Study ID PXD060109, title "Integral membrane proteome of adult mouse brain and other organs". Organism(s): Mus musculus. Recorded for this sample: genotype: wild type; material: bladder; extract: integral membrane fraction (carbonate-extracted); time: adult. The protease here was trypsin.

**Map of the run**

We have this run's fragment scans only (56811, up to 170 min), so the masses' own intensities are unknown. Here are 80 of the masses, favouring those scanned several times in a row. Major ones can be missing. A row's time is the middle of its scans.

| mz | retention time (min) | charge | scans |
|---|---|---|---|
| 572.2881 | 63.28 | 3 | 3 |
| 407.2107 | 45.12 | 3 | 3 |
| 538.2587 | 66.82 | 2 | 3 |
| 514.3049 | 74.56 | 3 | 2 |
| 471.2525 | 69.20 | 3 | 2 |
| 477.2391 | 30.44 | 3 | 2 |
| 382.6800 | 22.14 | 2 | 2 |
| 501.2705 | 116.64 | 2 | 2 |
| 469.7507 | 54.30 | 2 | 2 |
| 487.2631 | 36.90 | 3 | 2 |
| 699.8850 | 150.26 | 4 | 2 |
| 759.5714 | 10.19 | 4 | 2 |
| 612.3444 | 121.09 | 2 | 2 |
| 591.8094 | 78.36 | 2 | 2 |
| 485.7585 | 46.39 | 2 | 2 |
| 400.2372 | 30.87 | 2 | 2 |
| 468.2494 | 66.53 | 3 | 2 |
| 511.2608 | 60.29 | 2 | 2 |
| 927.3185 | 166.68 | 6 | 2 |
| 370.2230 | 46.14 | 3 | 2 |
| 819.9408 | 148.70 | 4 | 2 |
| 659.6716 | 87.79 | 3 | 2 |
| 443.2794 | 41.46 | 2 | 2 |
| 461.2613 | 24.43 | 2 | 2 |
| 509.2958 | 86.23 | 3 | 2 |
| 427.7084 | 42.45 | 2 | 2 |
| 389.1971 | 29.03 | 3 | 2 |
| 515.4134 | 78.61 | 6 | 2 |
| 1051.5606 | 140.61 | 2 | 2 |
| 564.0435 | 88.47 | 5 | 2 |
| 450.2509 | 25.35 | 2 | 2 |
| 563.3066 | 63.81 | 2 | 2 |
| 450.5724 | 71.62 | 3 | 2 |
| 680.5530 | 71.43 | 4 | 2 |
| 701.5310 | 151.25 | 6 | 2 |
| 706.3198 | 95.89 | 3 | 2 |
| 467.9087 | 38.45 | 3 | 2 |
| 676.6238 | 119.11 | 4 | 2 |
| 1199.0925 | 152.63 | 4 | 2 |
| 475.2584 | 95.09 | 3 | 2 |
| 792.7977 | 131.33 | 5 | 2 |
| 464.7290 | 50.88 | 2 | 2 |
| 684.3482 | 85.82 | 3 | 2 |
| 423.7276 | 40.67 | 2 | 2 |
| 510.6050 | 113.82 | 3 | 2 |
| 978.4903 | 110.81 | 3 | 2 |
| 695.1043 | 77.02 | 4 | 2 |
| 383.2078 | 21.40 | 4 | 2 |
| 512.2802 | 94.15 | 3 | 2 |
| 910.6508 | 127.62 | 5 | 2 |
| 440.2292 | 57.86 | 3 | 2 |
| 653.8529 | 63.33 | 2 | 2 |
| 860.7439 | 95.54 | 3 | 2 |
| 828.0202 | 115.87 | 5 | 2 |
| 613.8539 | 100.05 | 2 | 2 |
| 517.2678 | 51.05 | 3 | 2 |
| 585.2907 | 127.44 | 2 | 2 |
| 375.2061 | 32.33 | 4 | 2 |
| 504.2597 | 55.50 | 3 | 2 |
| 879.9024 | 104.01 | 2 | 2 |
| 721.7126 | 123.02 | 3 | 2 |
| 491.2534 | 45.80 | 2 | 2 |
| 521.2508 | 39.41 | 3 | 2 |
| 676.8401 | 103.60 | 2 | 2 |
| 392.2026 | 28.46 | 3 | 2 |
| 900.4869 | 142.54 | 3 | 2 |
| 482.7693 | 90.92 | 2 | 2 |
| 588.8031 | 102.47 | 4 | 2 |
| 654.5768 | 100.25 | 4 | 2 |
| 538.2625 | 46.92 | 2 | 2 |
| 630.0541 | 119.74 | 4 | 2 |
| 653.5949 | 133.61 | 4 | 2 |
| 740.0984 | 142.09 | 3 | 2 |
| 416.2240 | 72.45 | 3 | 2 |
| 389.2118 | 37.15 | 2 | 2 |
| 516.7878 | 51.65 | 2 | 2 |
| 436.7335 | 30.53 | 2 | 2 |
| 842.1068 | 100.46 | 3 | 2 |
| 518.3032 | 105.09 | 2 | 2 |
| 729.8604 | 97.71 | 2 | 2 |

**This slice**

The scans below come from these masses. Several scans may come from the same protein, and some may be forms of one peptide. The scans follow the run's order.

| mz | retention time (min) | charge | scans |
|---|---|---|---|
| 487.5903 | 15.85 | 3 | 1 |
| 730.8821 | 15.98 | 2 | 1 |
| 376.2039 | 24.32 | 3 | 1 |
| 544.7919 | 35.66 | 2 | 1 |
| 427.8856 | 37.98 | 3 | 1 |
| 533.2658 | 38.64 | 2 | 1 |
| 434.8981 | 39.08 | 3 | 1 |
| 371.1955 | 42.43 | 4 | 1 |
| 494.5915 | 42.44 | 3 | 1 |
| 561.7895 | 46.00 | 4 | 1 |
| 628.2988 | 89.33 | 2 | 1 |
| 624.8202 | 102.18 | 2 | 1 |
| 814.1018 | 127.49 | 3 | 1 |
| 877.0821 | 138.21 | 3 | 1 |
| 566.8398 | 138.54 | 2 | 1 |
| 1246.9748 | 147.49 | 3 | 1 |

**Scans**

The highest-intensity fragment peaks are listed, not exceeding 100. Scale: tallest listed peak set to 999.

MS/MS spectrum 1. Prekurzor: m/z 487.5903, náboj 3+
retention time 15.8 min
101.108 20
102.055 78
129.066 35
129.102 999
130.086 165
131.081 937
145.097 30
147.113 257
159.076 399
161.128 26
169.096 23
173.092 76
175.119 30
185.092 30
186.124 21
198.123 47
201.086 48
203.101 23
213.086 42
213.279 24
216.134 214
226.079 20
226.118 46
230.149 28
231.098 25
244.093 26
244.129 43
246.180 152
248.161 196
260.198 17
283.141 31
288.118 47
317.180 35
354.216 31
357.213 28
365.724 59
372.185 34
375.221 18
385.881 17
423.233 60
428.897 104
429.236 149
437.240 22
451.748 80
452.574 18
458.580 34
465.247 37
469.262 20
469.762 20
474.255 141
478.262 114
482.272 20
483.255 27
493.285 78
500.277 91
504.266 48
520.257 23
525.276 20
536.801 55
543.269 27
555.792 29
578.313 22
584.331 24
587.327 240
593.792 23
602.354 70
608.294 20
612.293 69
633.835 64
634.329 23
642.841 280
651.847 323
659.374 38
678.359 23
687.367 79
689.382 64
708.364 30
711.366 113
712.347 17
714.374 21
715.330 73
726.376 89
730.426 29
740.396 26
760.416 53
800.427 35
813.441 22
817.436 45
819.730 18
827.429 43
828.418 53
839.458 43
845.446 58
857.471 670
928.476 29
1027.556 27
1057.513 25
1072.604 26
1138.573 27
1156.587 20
Annotation:
147.113 → y1
246.180 → y2
375.221 → y3
504.266 → y4
689.382 → y6
760.416 → y7
857.471 → y8
429.236 → y8 2+
493.285 → y9 2+
1072.604 → y10
536.801 → y10 2+
587.327 → y11 2+
651.847 → y12 2+
687.367 → y13 2+
458.580 → y13 3+
159.076 → b2
288.118 → b3
608.294 → b12 2+
129.102 → y1-H2O
130.086 → y1-NH3
357.213 → y3-H2O
839.458 → y8-H2O
642.841 → y12-H2O 2+
678.359 → y13-H2O 2+
131.081 → a2
129.066 → int(AG)
169.096 → int(PA)
173.092 → int(AE-CO)
186.124 → int(GK)
198.123 → int(SK-H2O)
201.086 → int(AE)
203.101 → int(ET-CO)
213.086 → int(ET-H2O)
216.134 → int(SK)
226.118 → int(PAG)
231.098 → int(ET)
317.180 → int(TSK)
354.216 → int(KPAG)
483.255 → int(PAGKE)
612.293 → int(PAGKEE)
101.108 → imm(K)
102.055 → imm(E)
Suggested sequence: SAETSKPAGKEEVK - 0.99
Protein: Myosin light chain kinase, smooth muscle (Mylk, Q6PDN3)

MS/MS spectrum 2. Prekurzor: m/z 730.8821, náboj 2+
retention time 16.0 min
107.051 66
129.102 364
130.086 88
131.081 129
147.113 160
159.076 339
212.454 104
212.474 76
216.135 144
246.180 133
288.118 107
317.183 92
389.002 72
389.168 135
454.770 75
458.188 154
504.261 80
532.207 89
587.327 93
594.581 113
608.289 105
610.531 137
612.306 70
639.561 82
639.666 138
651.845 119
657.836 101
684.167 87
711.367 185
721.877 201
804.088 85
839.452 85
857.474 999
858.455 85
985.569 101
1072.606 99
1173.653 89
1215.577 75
The same neutral mass as scan 1, at another charge and at about the same time. Shared peaks include scan 1's b12 2+, y1, y2, y4, y8, y10, y11 2+ and y12 2+.
Annotation:
147.113 → y1
246.180 → y2
504.261 → y4
857.474 → y8
985.569 → y9
1072.606 → y10
1173.653 → y11
587.327 → y11 2+
651.845 → y12 2+
159.076 → b2
288.118 → b3
389.168 → b4
1215.577 → b12
608.289 → b12 2+
657.836 → b13 2+
129.102 → y1-H2O
130.086 → y1-NH3
839.452 → y8-H2O
458.188 → b5-H2O
131.081 → a2
721.877 → p-H2O 2+
216.135 → int(SK)
317.183 → int(TSK)
Suggested sequence: SAETSKPAGKEEVK - 0.99
Protein: Myosin light chain kinase, smooth muscle (Mylk, Q6PDN3)

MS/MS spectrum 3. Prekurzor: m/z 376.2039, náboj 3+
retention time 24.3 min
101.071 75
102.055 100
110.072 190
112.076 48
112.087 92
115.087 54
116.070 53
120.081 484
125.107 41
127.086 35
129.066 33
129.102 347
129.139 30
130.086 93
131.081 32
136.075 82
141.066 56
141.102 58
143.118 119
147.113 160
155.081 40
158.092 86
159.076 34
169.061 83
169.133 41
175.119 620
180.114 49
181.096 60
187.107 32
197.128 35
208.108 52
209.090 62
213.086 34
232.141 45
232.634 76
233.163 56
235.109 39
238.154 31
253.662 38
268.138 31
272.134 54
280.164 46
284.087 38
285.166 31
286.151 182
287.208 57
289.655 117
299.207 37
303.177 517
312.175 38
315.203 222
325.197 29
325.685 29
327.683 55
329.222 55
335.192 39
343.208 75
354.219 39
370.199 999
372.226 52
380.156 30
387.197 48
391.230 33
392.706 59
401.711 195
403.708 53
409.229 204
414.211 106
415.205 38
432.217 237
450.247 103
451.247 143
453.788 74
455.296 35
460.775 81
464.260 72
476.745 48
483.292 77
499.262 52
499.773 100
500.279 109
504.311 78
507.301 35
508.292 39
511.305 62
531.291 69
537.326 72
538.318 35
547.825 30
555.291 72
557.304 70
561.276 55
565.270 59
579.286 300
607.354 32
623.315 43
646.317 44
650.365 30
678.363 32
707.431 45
Annotation:
175.119 → y1
303.177 → y2
432.217 → y3
531.291 → y4
646.317 → y5
401.711 → y6 2+
451.247 → y7 2+
499.773 → y8 2+
476.745 → b8 2+
158.092 → y1-NH3
285.166 → y2-H2O
286.151 → y2-NH3
414.211 → y3-H2O
392.706 → y6-H2O 2+
208.108 → b2-H2O
209.090 → b2-NH3
464.260 → b4-NH3
232.141 → b4-H2O 2+
232.634 → b4-NH3 2+
579.286 → b5-NH3
289.655 → b5-H2O 2+
678.363 → b6-NH3
403.708 → b7-H2O 2+
101.071 → a1
370.199 → p-H2O 3+
169.133 → int(PV-CO)
197.128 → int(PV)
272.134 → int(RD)
102.055 → imm(E)
112.087 → imm(R-NH3)
500.279 → y8 2+ iso1
Suggested sequence: QPVRDVEQR - 0.99
Protein: Long-chain fatty acid transport protein 1 (Slc27a1, Q60714)

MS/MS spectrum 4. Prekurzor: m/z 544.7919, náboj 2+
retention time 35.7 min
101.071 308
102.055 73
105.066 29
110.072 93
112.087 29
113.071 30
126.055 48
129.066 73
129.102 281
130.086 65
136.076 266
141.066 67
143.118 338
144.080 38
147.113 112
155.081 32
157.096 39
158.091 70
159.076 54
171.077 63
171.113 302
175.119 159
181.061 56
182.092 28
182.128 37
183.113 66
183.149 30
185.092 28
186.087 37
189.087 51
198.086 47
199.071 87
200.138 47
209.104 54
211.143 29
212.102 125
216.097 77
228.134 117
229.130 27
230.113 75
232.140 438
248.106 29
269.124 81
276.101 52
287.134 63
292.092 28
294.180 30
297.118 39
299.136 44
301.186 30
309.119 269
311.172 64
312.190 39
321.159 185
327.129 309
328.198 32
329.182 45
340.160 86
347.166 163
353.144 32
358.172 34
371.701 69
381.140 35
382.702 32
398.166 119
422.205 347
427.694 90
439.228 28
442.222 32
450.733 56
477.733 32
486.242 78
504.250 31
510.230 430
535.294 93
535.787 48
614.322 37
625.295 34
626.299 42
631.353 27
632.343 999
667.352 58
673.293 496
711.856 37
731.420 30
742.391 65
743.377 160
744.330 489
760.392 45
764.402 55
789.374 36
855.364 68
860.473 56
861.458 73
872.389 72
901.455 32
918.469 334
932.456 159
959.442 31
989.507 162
Annotation:
147.113 → y1
321.159 → y2
422.205 → y3
535.294 → y4
632.343 → y5
918.469 → y8
989.507 → y9
171.113 → b2
228.134 → b3
329.182 → b4
129.102 → y1-H2O
130.086 → y1-NH3
742.391 → y6-H2O
743.377 → y6-NH3
371.701 → y6-H2O 2+
450.733 → y8-H2O 2+
311.172 → b4-H2O
439.228 → b5-H2O
143.118 → a2
200.138 → a3
301.186 → a4
535.787 → p-H2O 2+
212.102 → int(AGT-H2O)
230.113 → int(AGT)
269.124 → int(GTQ-H2O)
287.134 → int(GTQ)
294.180 → int(PIT-H2O)
312.190 → int(PIT)
358.172 → int(AGTQ)
101.071 → imm(Q)
Suggested sequence: VAGTQPITC[Propionamide]K - 0.90
Protein: Myosin light chain kinase, smooth muscle (Mylk, Q6PDN3)

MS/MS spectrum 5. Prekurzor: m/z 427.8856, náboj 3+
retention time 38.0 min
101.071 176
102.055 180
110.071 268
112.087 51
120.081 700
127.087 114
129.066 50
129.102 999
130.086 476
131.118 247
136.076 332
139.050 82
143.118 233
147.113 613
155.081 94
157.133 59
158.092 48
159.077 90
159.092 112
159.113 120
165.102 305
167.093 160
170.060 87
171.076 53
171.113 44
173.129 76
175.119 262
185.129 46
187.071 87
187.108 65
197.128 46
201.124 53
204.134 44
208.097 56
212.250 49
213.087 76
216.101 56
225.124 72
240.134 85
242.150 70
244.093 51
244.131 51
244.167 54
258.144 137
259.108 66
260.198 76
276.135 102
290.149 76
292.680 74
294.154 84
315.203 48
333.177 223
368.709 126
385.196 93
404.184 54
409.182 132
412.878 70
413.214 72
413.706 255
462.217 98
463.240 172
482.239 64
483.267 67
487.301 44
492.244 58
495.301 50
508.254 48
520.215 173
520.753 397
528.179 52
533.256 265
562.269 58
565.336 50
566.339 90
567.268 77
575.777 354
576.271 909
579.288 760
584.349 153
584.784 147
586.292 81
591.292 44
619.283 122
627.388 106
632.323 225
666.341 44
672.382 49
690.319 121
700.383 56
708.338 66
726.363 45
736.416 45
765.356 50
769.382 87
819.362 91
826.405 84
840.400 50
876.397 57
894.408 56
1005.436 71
Annotation:
147.113 → y1
333.177 → y3
167.093 → y3 2+
462.217 → y4
533.256 → y5
632.323 → y6
826.405 → y7
413.706 → y7 2+
463.240 → y8 2+
520.753 → y9 2+
584.784 → y10 2+
242.150 → b2
129.102 → y1-H2O
130.086 → y1-NH3
258.144 → y2-H2O
575.777 → y10-H2O 2+
576.271 → y10-NH3 2+
225.124 → b2-NH3
409.182 → int(DVH[Carbamidomethyl])
508.254 → int(DVH[Carbamidomethyl]V)
101.071 → imm(Q)
102.055 → imm(E)
110.071 → imm(H)
Suggested sequence: LQDVH[Carbamidomethyl]VAEGEK - 0.75
Protein: Myosin light chain kinase, smooth muscle (Mylk, Q6PDN3), if the peptide is right

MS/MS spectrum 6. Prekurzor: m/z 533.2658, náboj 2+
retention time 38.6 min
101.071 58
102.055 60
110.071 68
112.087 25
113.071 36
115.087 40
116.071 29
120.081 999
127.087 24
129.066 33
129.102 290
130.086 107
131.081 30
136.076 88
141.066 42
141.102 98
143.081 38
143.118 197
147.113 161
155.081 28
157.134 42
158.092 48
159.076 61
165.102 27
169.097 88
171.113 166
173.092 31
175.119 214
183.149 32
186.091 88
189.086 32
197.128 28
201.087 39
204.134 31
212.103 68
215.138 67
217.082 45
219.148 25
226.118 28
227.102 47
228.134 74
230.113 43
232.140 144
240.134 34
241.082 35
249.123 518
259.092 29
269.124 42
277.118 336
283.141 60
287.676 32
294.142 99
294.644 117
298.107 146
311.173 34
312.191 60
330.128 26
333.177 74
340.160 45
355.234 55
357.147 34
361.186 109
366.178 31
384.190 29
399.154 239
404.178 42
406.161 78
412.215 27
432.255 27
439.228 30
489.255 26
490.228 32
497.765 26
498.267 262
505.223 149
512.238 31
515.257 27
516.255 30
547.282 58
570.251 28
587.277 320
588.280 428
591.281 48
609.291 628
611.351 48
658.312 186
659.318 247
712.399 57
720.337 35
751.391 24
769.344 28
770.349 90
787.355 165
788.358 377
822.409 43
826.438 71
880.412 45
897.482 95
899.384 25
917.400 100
Compared with scan 4, the neutral mass is about 23.05 Da lighter. Shared peaks include scan 4's b2, b3 and y1. Moved by the same mass: that scan's y2 to 298.107, y3 to 399.154, y4 to 512.238, y5 to 609.291.
Annotation:
147.113 → y1
298.107 → y2
399.154 → y3
512.238 → y4
609.291 → y5
171.113 → b2
228.134 → b3
129.102 → y1-H2O
130.086 → y1-NH3
591.281 → y5-H2O
311.173 → b4-H2O
439.228 → b5-H2O
751.391 → b8-NH3
143.118 → a2
101.071 → imm(Q)
Suggested sequence: VAGTQPITC[Trioxidation]K - 0.90
Protein: Myosin light chain kinase, smooth muscle (Mylk, Q6PDN3)

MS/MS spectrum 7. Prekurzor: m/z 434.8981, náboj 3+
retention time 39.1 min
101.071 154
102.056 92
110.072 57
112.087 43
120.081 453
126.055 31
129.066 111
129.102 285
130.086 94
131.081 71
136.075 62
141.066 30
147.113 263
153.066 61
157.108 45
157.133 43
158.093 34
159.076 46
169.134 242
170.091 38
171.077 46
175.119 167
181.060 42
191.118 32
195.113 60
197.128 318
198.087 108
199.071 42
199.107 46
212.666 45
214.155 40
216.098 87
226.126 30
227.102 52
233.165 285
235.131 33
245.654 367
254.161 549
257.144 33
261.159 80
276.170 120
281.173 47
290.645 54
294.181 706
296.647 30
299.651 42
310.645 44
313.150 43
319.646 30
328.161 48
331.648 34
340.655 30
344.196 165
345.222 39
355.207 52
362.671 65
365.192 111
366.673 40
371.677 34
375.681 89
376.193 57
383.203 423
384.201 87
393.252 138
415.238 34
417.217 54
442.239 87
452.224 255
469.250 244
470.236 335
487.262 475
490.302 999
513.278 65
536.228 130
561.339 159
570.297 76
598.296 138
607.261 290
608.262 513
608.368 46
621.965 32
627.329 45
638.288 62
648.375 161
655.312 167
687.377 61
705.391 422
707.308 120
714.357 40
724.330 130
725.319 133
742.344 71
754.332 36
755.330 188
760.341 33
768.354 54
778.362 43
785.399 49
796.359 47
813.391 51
Annotation:
147.113 → y1
294.181 → y2
393.252 → y3
197.128 → y3 2+
490.302 → y4
245.654 → y4 2+
561.339 → y5
281.173 → y5 2+
648.375 → y6
705.391 → y7
254.161 → b2
383.203 → b3
470.236 → b4
598.296 → b5
299.651 → b5 2+
655.312 → b6
328.161 → b6 2+
742.344 → b7
371.677 → b7 2+
813.391 → b8
129.102 → y1-H2O
130.086 → y1-NH3
276.170 → y2-H2O
687.377 → y7-H2O
344.196 → y7-H2O 2+
365.192 → b3-H2O
452.224 → b4-H2O
290.645 → b5-H2O 2+
638.288 → b6-NH3
319.646 → b6-NH3 2+
724.330 → b7-H2O
725.319 → b7-NH3
362.671 → b7-H2O 2+
796.359 → b8-NH3
355.207 → a3
442.239 → a4
570.297 → a5
714.357 → a7
131.081 → int(SA-CO)
141.066 → int(SA-H2O)
159.076 → int(SA)
198.087 → int(SQ-H2O)
199.107 → int(PE-CO)
216.098 → int(SQ)
227.102 → int(PE)
313.150 → int(GSAP)
101.071 → imm(Q)
102.056 → imm(E)
112.087 → imm(R-NH3)
120.081 → imm(F)
Suggested sequence: RPESQGSAPVFK - 0.99
Protein: Myosin light chain kinase, smooth muscle (Mylk, Q6PDN3)

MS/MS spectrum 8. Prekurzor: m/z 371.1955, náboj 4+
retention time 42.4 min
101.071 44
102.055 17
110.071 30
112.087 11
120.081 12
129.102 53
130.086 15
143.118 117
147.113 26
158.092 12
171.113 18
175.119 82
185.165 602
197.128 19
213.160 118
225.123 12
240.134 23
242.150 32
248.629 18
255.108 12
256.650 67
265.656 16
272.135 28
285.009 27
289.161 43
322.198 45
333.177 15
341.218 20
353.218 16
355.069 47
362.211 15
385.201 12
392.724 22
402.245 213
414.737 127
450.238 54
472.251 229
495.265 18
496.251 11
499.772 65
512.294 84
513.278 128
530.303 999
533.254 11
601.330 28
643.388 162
Annotation:
147.113 → y1
333.177 → y3
533.254 → y5
385.201 → y7 2+
129.102 → y1-H2O
130.086 → y1-NH3
240.134 → b2-H2O
353.218 → b3-H2O
102.055 → a1
101.071 → imm(Q)
110.071 → imm(H)
Suggested sequence: EKLQDVHVAEGEK - 0.90
Protein: Myosin light chain kinase, smooth muscle (Mylk, Q6PDN3)

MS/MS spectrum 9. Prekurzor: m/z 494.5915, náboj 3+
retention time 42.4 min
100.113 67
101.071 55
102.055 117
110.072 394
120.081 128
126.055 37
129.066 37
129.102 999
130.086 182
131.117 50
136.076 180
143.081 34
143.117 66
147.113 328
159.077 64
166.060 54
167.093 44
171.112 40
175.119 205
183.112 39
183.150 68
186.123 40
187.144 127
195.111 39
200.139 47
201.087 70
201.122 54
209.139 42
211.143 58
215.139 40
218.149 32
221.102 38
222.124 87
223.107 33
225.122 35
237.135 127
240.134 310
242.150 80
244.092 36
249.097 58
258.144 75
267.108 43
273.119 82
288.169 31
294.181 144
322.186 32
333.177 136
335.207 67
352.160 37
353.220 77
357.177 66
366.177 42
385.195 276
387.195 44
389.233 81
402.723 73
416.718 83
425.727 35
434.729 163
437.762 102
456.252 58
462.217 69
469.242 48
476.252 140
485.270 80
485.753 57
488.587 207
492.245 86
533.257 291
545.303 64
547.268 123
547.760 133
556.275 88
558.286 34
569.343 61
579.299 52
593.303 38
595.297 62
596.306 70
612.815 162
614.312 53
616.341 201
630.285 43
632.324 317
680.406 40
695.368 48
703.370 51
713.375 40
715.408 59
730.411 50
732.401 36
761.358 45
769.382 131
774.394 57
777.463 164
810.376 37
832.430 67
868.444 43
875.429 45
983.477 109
Same neutral mass as scan 8, at another charge and at about the same time. Shared peaks include scan 8's y1, y3, y5 and y7 2+.
Annotation:
147.113 → y1
333.177 → y3
167.093 → y3 2+
462.217 → y4
533.257 → y5
632.324 → y6
769.382 → y7
385.195 → y7 2+
868.444 → y8
434.729 → y8 2+
983.477 → y9
492.245 → y9 2+
556.275 → y10 2+
612.815 → y11 2+
258.144 → b2
614.312 → b5
713.375 → b6
425.727 → b7 2+
129.102 → y1-H2O
130.086 → y1-NH3
547.268 → y10-H2O 2+
547.760 → y10-NH3 2+
240.134 → b2-H2O
353.220 → b3-H2O
596.306 → b5-H2O
695.368 → b6-H2O
832.430 → b7-H2O
416.718 → b7-H2O 2+
595.297 → b11-NH3 2+
102.055 → a1
488.587 → p-H2O 3+
143.117 → int(VA-CO)
171.112 → int(VA)
201.087 → int(AE)
209.139 → int(VH-CO)
237.135 → int(VH)
242.150 → int(LQ)
244.092 → int(QD)
352.160 → int(DVH)
357.177 → int(LQD)
485.270 → int(KLQD)
101.071 → imm(Q)
110.072 → imm(H)
Suggested sequence: EKLQDVHVAEGEK - 0.99
Protein: Myosin light chain kinase, smooth muscle (Mylk, Q6PDN3)

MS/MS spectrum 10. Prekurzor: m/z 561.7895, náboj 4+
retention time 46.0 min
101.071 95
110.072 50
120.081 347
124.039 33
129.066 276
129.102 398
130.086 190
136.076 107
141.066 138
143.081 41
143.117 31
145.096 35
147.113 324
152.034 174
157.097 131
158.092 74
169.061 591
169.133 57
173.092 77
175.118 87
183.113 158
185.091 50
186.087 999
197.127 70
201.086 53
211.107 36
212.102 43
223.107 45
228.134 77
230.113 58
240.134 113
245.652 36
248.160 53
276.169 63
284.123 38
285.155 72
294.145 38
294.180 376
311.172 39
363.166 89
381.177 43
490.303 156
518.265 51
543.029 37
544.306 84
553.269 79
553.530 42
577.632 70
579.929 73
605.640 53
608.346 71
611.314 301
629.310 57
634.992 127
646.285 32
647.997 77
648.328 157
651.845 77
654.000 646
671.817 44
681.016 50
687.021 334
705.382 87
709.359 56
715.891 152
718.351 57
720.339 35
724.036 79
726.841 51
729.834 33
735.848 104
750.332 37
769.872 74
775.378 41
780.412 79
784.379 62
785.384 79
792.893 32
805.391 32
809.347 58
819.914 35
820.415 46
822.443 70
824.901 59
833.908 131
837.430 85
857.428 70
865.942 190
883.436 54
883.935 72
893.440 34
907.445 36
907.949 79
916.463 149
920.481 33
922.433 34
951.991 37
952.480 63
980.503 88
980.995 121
Against scan 7, this peptide measures about 941.46 Da heavier. Recurring here: that scan's y1, y2, y3 2+, y4 and y4 2+.
Annotation:
147.113 → y1
294.180 → y2
197.127 → y3 2+
490.303 → y4
245.652 → y4 2+
920.481 → y9
651.845 → y12 2+
715.891 → y13 2+
780.412 → y14 2+
837.430 → y15 2+
865.942 → y16 2+
577.632 → y16 3+
916.463 → y17 2+
611.314 → y17 3+
951.991 → y18 2+
634.992 → y18 3+
980.503 → y19 2+
654.000 → y19 3+
687.021 → y20 3+
186.087 → b2
285.155 → b3
129.102 → y1-H2O
130.086 → y1-NH3
276.169 → y2-H2O
857.428 → y16-NH3 2+
907.949 → y17-NH3 2+
169.061 → b2-NH3
553.269 → b7-H2O
158.092 → a2
129.066 → int(GA)
145.096 → int(AT-CO)
157.097 → int(VG)
173.092 → int(AT)
212.102 → int(GAT-H2O)
228.134 → int(QV)
230.113 → int(GAT)
101.071 → imm(Q)
120.081 → imm(F)
Suggested sequence: GQVGATGNEKRPESQGSAPVFK - 0.99
Protein: Myosin light chain kinase, smooth muscle (Mylk, Q6PDN3)

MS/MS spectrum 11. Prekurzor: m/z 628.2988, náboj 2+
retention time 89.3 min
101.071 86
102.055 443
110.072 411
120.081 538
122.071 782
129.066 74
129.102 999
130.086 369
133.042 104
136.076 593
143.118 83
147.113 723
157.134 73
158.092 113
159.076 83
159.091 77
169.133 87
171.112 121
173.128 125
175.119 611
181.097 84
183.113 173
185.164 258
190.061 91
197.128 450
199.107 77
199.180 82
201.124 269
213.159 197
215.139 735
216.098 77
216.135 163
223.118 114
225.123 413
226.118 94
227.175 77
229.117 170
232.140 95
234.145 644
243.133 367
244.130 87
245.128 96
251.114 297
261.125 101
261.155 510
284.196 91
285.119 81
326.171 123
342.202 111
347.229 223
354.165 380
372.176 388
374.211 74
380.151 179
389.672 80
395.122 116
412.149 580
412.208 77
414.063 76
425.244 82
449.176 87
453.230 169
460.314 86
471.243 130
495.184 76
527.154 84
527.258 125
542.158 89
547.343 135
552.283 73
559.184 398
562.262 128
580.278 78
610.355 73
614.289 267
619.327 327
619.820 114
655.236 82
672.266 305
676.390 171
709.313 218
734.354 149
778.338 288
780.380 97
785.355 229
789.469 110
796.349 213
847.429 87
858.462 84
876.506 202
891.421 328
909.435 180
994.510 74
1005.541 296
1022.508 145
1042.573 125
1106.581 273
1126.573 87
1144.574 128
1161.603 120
Annotation:
147.113 → y1
261.155 → y2
412.149 → y3
559.184 → y4
672.266 → y5
785.355 → y6
243.133 → b2
372.176 → b3
471.243 → b4
129.102 → y1-H2O
130.086 → y1-NH3
244.130 → y2-NH3
395.122 → y3-NH3
495.184 → y4-CH4SO
542.158 → y4-NH3
655.236 → y5-NH3
225.123 → b2-H2O
354.165 → b3-H2O
453.230 → b4-H2O
102.055 → a1
215.139 → a2
342.202 → int(LEV)
374.211 → int(LLM[Oxidation])
Suggested sequence: ELEVLLM[Oxidation]C[Trioxidation]NK - 0.90
Protein: Large ribosomal subunit protein eL32 (Rpl32, P62911)

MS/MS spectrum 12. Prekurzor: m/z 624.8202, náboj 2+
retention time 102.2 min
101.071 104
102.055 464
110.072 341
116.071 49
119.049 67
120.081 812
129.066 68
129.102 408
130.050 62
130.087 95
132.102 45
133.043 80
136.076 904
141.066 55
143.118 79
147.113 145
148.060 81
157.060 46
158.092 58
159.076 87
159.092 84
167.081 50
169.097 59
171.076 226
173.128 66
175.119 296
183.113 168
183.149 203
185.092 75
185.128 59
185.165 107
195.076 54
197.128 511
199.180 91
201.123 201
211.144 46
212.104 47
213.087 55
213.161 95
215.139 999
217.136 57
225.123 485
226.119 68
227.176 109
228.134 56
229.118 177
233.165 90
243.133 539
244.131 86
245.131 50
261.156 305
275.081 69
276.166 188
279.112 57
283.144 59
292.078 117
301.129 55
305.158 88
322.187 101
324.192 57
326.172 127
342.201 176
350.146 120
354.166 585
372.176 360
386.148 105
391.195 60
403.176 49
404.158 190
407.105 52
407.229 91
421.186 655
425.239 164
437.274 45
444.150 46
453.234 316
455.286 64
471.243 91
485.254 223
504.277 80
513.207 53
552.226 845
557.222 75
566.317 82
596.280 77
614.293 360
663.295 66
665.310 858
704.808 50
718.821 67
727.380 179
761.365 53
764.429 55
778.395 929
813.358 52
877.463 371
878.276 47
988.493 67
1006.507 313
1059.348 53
Compared with scan 11, the neutral mass is about 6.96 Da lighter. Recurring here: that scan's b2, b3, b4, y1 and y2. Moved by the same mass: scan 11's y4 to 552.226, y5 to 665.310, y6 to 778.395.
Annotation:
147.113 → y1
261.156 → y2
421.186 → y3
552.226 → y4
665.310 → y5
778.395 → y6
877.463 → y7
1006.507 → y8
243.133 → b2
372.176 → b3
471.243 → b4
129.102 → y1-H2O
130.087 → y1-NH3
244.131 → y2-NH3
403.176 → y3-H2O
404.158 → y3-NH3
761.365 → y6-NH3
225.123 → b2-H2O
354.166 → b3-H2O
453.234 → b4-H2O
566.317 → b5-H2O
102.055 → a1
215.139 → a2
185.165 → int(VL-CO)
199.180 → int(LL-CO)
201.123 → int(EV-CO)
213.161 → int(VL)
217.136 → int(LM-CO)
227.176 → int(LL)
229.118 → int(EV)
245.131 → int(LM)
275.081 → int(C[Carbamidomethyl]N)
292.078 → int(MC[Carbamidomethyl])
324.192 → int(LEV-H2O)
342.201 → int(LEV)
455.286 → int(LEVL)
133.043 → imm(C(cam))
Suggested sequence: ELEVLLMC[Carbamidomethyl]NK - 0.99
Protein: Large ribosomal subunit protein eL32 (Rpl32, P62911)

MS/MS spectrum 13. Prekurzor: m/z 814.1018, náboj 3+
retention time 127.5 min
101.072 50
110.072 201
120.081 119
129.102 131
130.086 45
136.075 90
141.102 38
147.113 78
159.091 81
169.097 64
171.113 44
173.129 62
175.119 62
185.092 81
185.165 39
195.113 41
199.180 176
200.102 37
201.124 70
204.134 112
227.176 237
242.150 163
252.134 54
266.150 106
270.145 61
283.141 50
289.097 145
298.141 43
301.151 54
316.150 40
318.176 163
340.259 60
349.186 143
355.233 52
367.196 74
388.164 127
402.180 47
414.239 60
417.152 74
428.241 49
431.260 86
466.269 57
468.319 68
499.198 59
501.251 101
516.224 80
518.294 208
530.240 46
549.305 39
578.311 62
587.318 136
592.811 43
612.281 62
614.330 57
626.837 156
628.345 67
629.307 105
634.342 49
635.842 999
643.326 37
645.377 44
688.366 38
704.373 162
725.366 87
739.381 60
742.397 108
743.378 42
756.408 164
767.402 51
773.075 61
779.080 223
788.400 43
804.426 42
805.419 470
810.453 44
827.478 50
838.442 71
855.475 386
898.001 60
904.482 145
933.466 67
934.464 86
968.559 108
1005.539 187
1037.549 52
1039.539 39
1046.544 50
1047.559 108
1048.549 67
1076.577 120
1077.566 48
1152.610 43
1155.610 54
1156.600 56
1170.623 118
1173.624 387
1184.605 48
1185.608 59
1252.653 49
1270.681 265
Annotation:
147.113 → y1
204.134 → y2
318.176 → y3
431.260 → y4
518.294 → y5
704.373 → y6
805.419 → y7
904.482 → y8
1005.539 → y9
1076.577 → y10
1173.624 → y11
587.318 → y11 2+
1270.681 → y12
635.842 → y12 2+
227.176 → b2
340.259 → b3
468.319 → b4
628.345 → b5
756.408 → b6
855.475 → b7
968.559 → b8
1170.623 → b10
129.102 → y1-H2O
130.086 → y1-NH3
301.151 → y3-NH3
414.239 → y4-NH3
788.400 → y7-NH3
1155.610 → y11-H2O
1156.600 → y11-NH3
578.311 → y11-H2O 2+
626.837 → y12-H2O 2+
739.381 → b6-NH3
838.442 → b7-NH3
1152.610 → b10-H2O
199.180 → a2
827.478 → a7
141.102 → int(PA-CO)
169.097 → int(PA)
173.129 → int(IS-CO)
195.113 → int(PP)
201.124 → int(IS)
242.150 → int(LQ)
252.134 → int(PAT-H2O)
266.150 → int(PPA)
270.145 → int(PAT)
289.097 → int(QC[Carbamidomethyl])
298.141 → int(ISD-H2O)
316.150 → int(ISD)
355.233 → int(LLQ)
367.196 → int(PPAT)
388.164 → int(C[Carbamidomethyl]QV)
402.180 → int(LQC[Carbamidomethyl])
417.152 → int(QC[Carbamidomethyl]Q)
466.269 → int(PPATV)
501.251 → int(C[Carbamidomethyl]QVI)
516.224 → int(QC[Carbamidomethyl]QV)
530.240 → int(LQC[Carbamidomethyl]Q)
101.072 → imm(Q)
159.091 → imm(W)
Suggested sequence: LLLQC[Carbamidomethyl]QVISDPPATVTWSLNGK - 0.99
Protein: Myosin light chain kinase, smooth muscle (Mylk, Q6PDN3)

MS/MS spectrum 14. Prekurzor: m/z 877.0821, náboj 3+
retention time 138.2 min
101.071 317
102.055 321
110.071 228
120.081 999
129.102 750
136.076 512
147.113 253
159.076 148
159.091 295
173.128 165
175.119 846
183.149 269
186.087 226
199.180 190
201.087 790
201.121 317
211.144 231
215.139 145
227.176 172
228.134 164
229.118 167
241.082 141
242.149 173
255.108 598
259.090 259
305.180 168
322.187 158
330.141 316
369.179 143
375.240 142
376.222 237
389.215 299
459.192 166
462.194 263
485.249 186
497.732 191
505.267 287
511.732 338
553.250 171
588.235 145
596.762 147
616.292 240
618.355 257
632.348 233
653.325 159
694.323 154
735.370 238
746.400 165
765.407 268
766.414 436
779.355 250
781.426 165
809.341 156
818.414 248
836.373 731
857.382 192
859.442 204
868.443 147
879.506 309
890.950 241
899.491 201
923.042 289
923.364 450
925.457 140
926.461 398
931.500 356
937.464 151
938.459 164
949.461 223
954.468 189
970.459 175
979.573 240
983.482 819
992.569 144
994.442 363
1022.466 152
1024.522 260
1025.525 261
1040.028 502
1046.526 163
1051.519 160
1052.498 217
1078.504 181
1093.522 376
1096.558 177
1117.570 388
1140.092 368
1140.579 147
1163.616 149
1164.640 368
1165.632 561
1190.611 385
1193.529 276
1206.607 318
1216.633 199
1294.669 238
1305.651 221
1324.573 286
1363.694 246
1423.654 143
Annotation:
175.119 → y1
322.187 → y2
485.249 → y3
616.292 → y4
779.355 → y5
836.373 → y6
949.461 → y7
1078.504 → y8
1193.529 → y9
1324.573 → y10
1423.654 → y11
818.414 → y13 2+
735.370 → b7
994.442 → b10
497.732 → b10 2+
1093.522 → b11
1206.607 → b12
1305.651 → b13
653.325 → b13 2+
102.055 → imm(E)
120.081 → imm(F)
136.076 → imm(Y)
Suggested sequence: KGDSAYLSGDVLVMDELGYMYFR - 0.99
Protein: Long-chain fatty acid transport protein 1 (Slc27a1, Q60714)

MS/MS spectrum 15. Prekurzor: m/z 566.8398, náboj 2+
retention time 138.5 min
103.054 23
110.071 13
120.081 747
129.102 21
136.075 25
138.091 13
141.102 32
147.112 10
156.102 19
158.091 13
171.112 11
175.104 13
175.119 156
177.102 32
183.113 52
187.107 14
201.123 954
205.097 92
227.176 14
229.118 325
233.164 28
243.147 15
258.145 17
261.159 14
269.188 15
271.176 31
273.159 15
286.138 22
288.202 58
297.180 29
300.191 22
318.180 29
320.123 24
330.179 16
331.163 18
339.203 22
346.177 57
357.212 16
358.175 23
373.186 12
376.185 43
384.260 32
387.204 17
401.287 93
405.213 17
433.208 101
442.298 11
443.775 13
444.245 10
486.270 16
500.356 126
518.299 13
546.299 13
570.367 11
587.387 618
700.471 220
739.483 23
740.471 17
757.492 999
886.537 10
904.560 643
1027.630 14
Annotation:
175.119 → y1
288.202 → y2
401.287 → y3
500.356 → y4
587.387 → y5
700.471 → y6
757.492 → y7
904.560 → y8
229.118 → b2
376.185 → b3
433.208 → b4
158.091 → y1-NH3
271.176 → y2-NH3
384.260 → y3-NH3
739.483 → y7-H2O
740.471 → y7-NH3
443.775 → y8-H2O 2+
358.175 → b3-H2O
201.123 → a2
405.213 → a4
171.112 → int(GL)
177.102 → int(FG-CO)
187.107 → int(SV)
205.097 → int(FG)
227.176 → int(LI)
233.164 → int(LF-CO)
258.145 → int(GLS)
261.159 → int(LF)
300.191 → int(LSV)
318.180 → int(LFG)
357.212 → int(GLSV)
120.081 → imm(F)
Suggested sequence: DLFGLSVLIR - 0.99
Protein: Long-chain fatty acid transport protein 1 (Slc27a1, Q60714)

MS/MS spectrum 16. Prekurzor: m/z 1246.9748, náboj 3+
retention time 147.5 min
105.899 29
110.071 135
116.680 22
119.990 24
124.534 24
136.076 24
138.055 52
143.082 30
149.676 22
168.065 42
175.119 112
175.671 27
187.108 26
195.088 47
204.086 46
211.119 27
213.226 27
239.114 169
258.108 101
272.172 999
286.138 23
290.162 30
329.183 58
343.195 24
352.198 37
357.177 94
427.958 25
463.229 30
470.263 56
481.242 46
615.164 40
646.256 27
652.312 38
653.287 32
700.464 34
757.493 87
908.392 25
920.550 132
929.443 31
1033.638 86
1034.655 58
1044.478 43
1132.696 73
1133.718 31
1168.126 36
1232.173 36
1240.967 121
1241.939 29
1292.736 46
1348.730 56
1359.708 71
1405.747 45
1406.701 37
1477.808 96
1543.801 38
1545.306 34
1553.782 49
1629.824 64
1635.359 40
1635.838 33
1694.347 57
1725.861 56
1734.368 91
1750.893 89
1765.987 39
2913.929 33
Annotation:
175.119 → y1
700.464 → y6
757.493 → y7
920.550 → y8
1033.638 → y9
1132.696 → y10
1292.736 → y11
1477.808 → y13
1359.708 → y25 2+
1553.782 → y28 2+
143.082 → b2
258.108 → b3
357.177 → b4
470.263 → b5
908.392 → b8
1044.478 → b19-H2O 2+
329.183 → a4
1240.967 → p-H2O 3+
286.138 → int(ADV)
110.071 → imm(H)
136.076 → imm(Y)
Suggested sequence: AADVLYDC[Carbamidomethyl]LPLYHSAGN[Deamidated]IMGVGQC[Carbamidomethyl]VIYGLTVVLR - 0.85
Protein: Long-chain fatty acid transport protein 1 (Slc27a1, Q60714)

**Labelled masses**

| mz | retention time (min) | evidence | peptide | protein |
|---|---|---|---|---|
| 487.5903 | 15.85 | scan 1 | SAETSKPAGKEEVK | Mylk |
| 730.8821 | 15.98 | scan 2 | SAETSKPAGKEEVK | Mylk |
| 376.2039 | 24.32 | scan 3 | QPVRDVEQR | Slc27a1 |
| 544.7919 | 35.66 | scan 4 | VAGTQPITC[Propionamide]K | Mylk |
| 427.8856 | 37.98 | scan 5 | LQDVH[Carbamidomethyl]VAEGEK (uncertain) | Mylk, if the peptide is right |
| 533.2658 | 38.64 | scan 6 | VAGTQPITC[Trioxidation]K | Mylk |
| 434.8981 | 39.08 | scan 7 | RPESQGSAPVFK | Mylk |
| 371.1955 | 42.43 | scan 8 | EKLQDVHVAEGEK | Mylk |
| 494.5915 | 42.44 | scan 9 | EKLQDVHVAEGEK | Mylk |
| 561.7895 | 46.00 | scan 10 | GQVGATGNEKRPESQGSAPVFK | Mylk |
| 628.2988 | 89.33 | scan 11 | ELEVLLM[Oxidation]C[Trioxidation]NK | Rpl32 |
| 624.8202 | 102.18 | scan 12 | ELEVLLMC[Carbamidomethyl]NK | Rpl32 |
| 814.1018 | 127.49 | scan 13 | LLLQC[Carbamidomethyl]QVISDPPATVTWSLNGK | Mylk |
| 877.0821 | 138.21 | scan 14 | KGDSAYLSGDVLVMDELGYMYFR | Slc27a1 |
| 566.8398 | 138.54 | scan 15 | DLFGLSVLIR | Slc27a1 |
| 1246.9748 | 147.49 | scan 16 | AADVLYDC[Carbamidomethyl]LPLYHSAGN[Deamidated]IMGVGQC[Carbamidomethyl]VIYGLTVVLR | Slc27a1 |

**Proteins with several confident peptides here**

- Scans 1, 2, 4, 6, 7, 8, 9, 10 and 13: 6 peptides of Myosin light chain kinase, smooth muscle (Mylk, Q6PDN3). These scans cover residues 1078-1091, 1102-1158 and 1283-1292 of its 1941 residues. Scan 5 may belong here too.
- Scans 3, 14, 15 and 16: 4 peptides of Long-chain fatty acid transport protein 1 (Slc27a1, Q60714). These scans cover residues 54-63, 281-314, 347-355 and 483-505 of its 646 residues.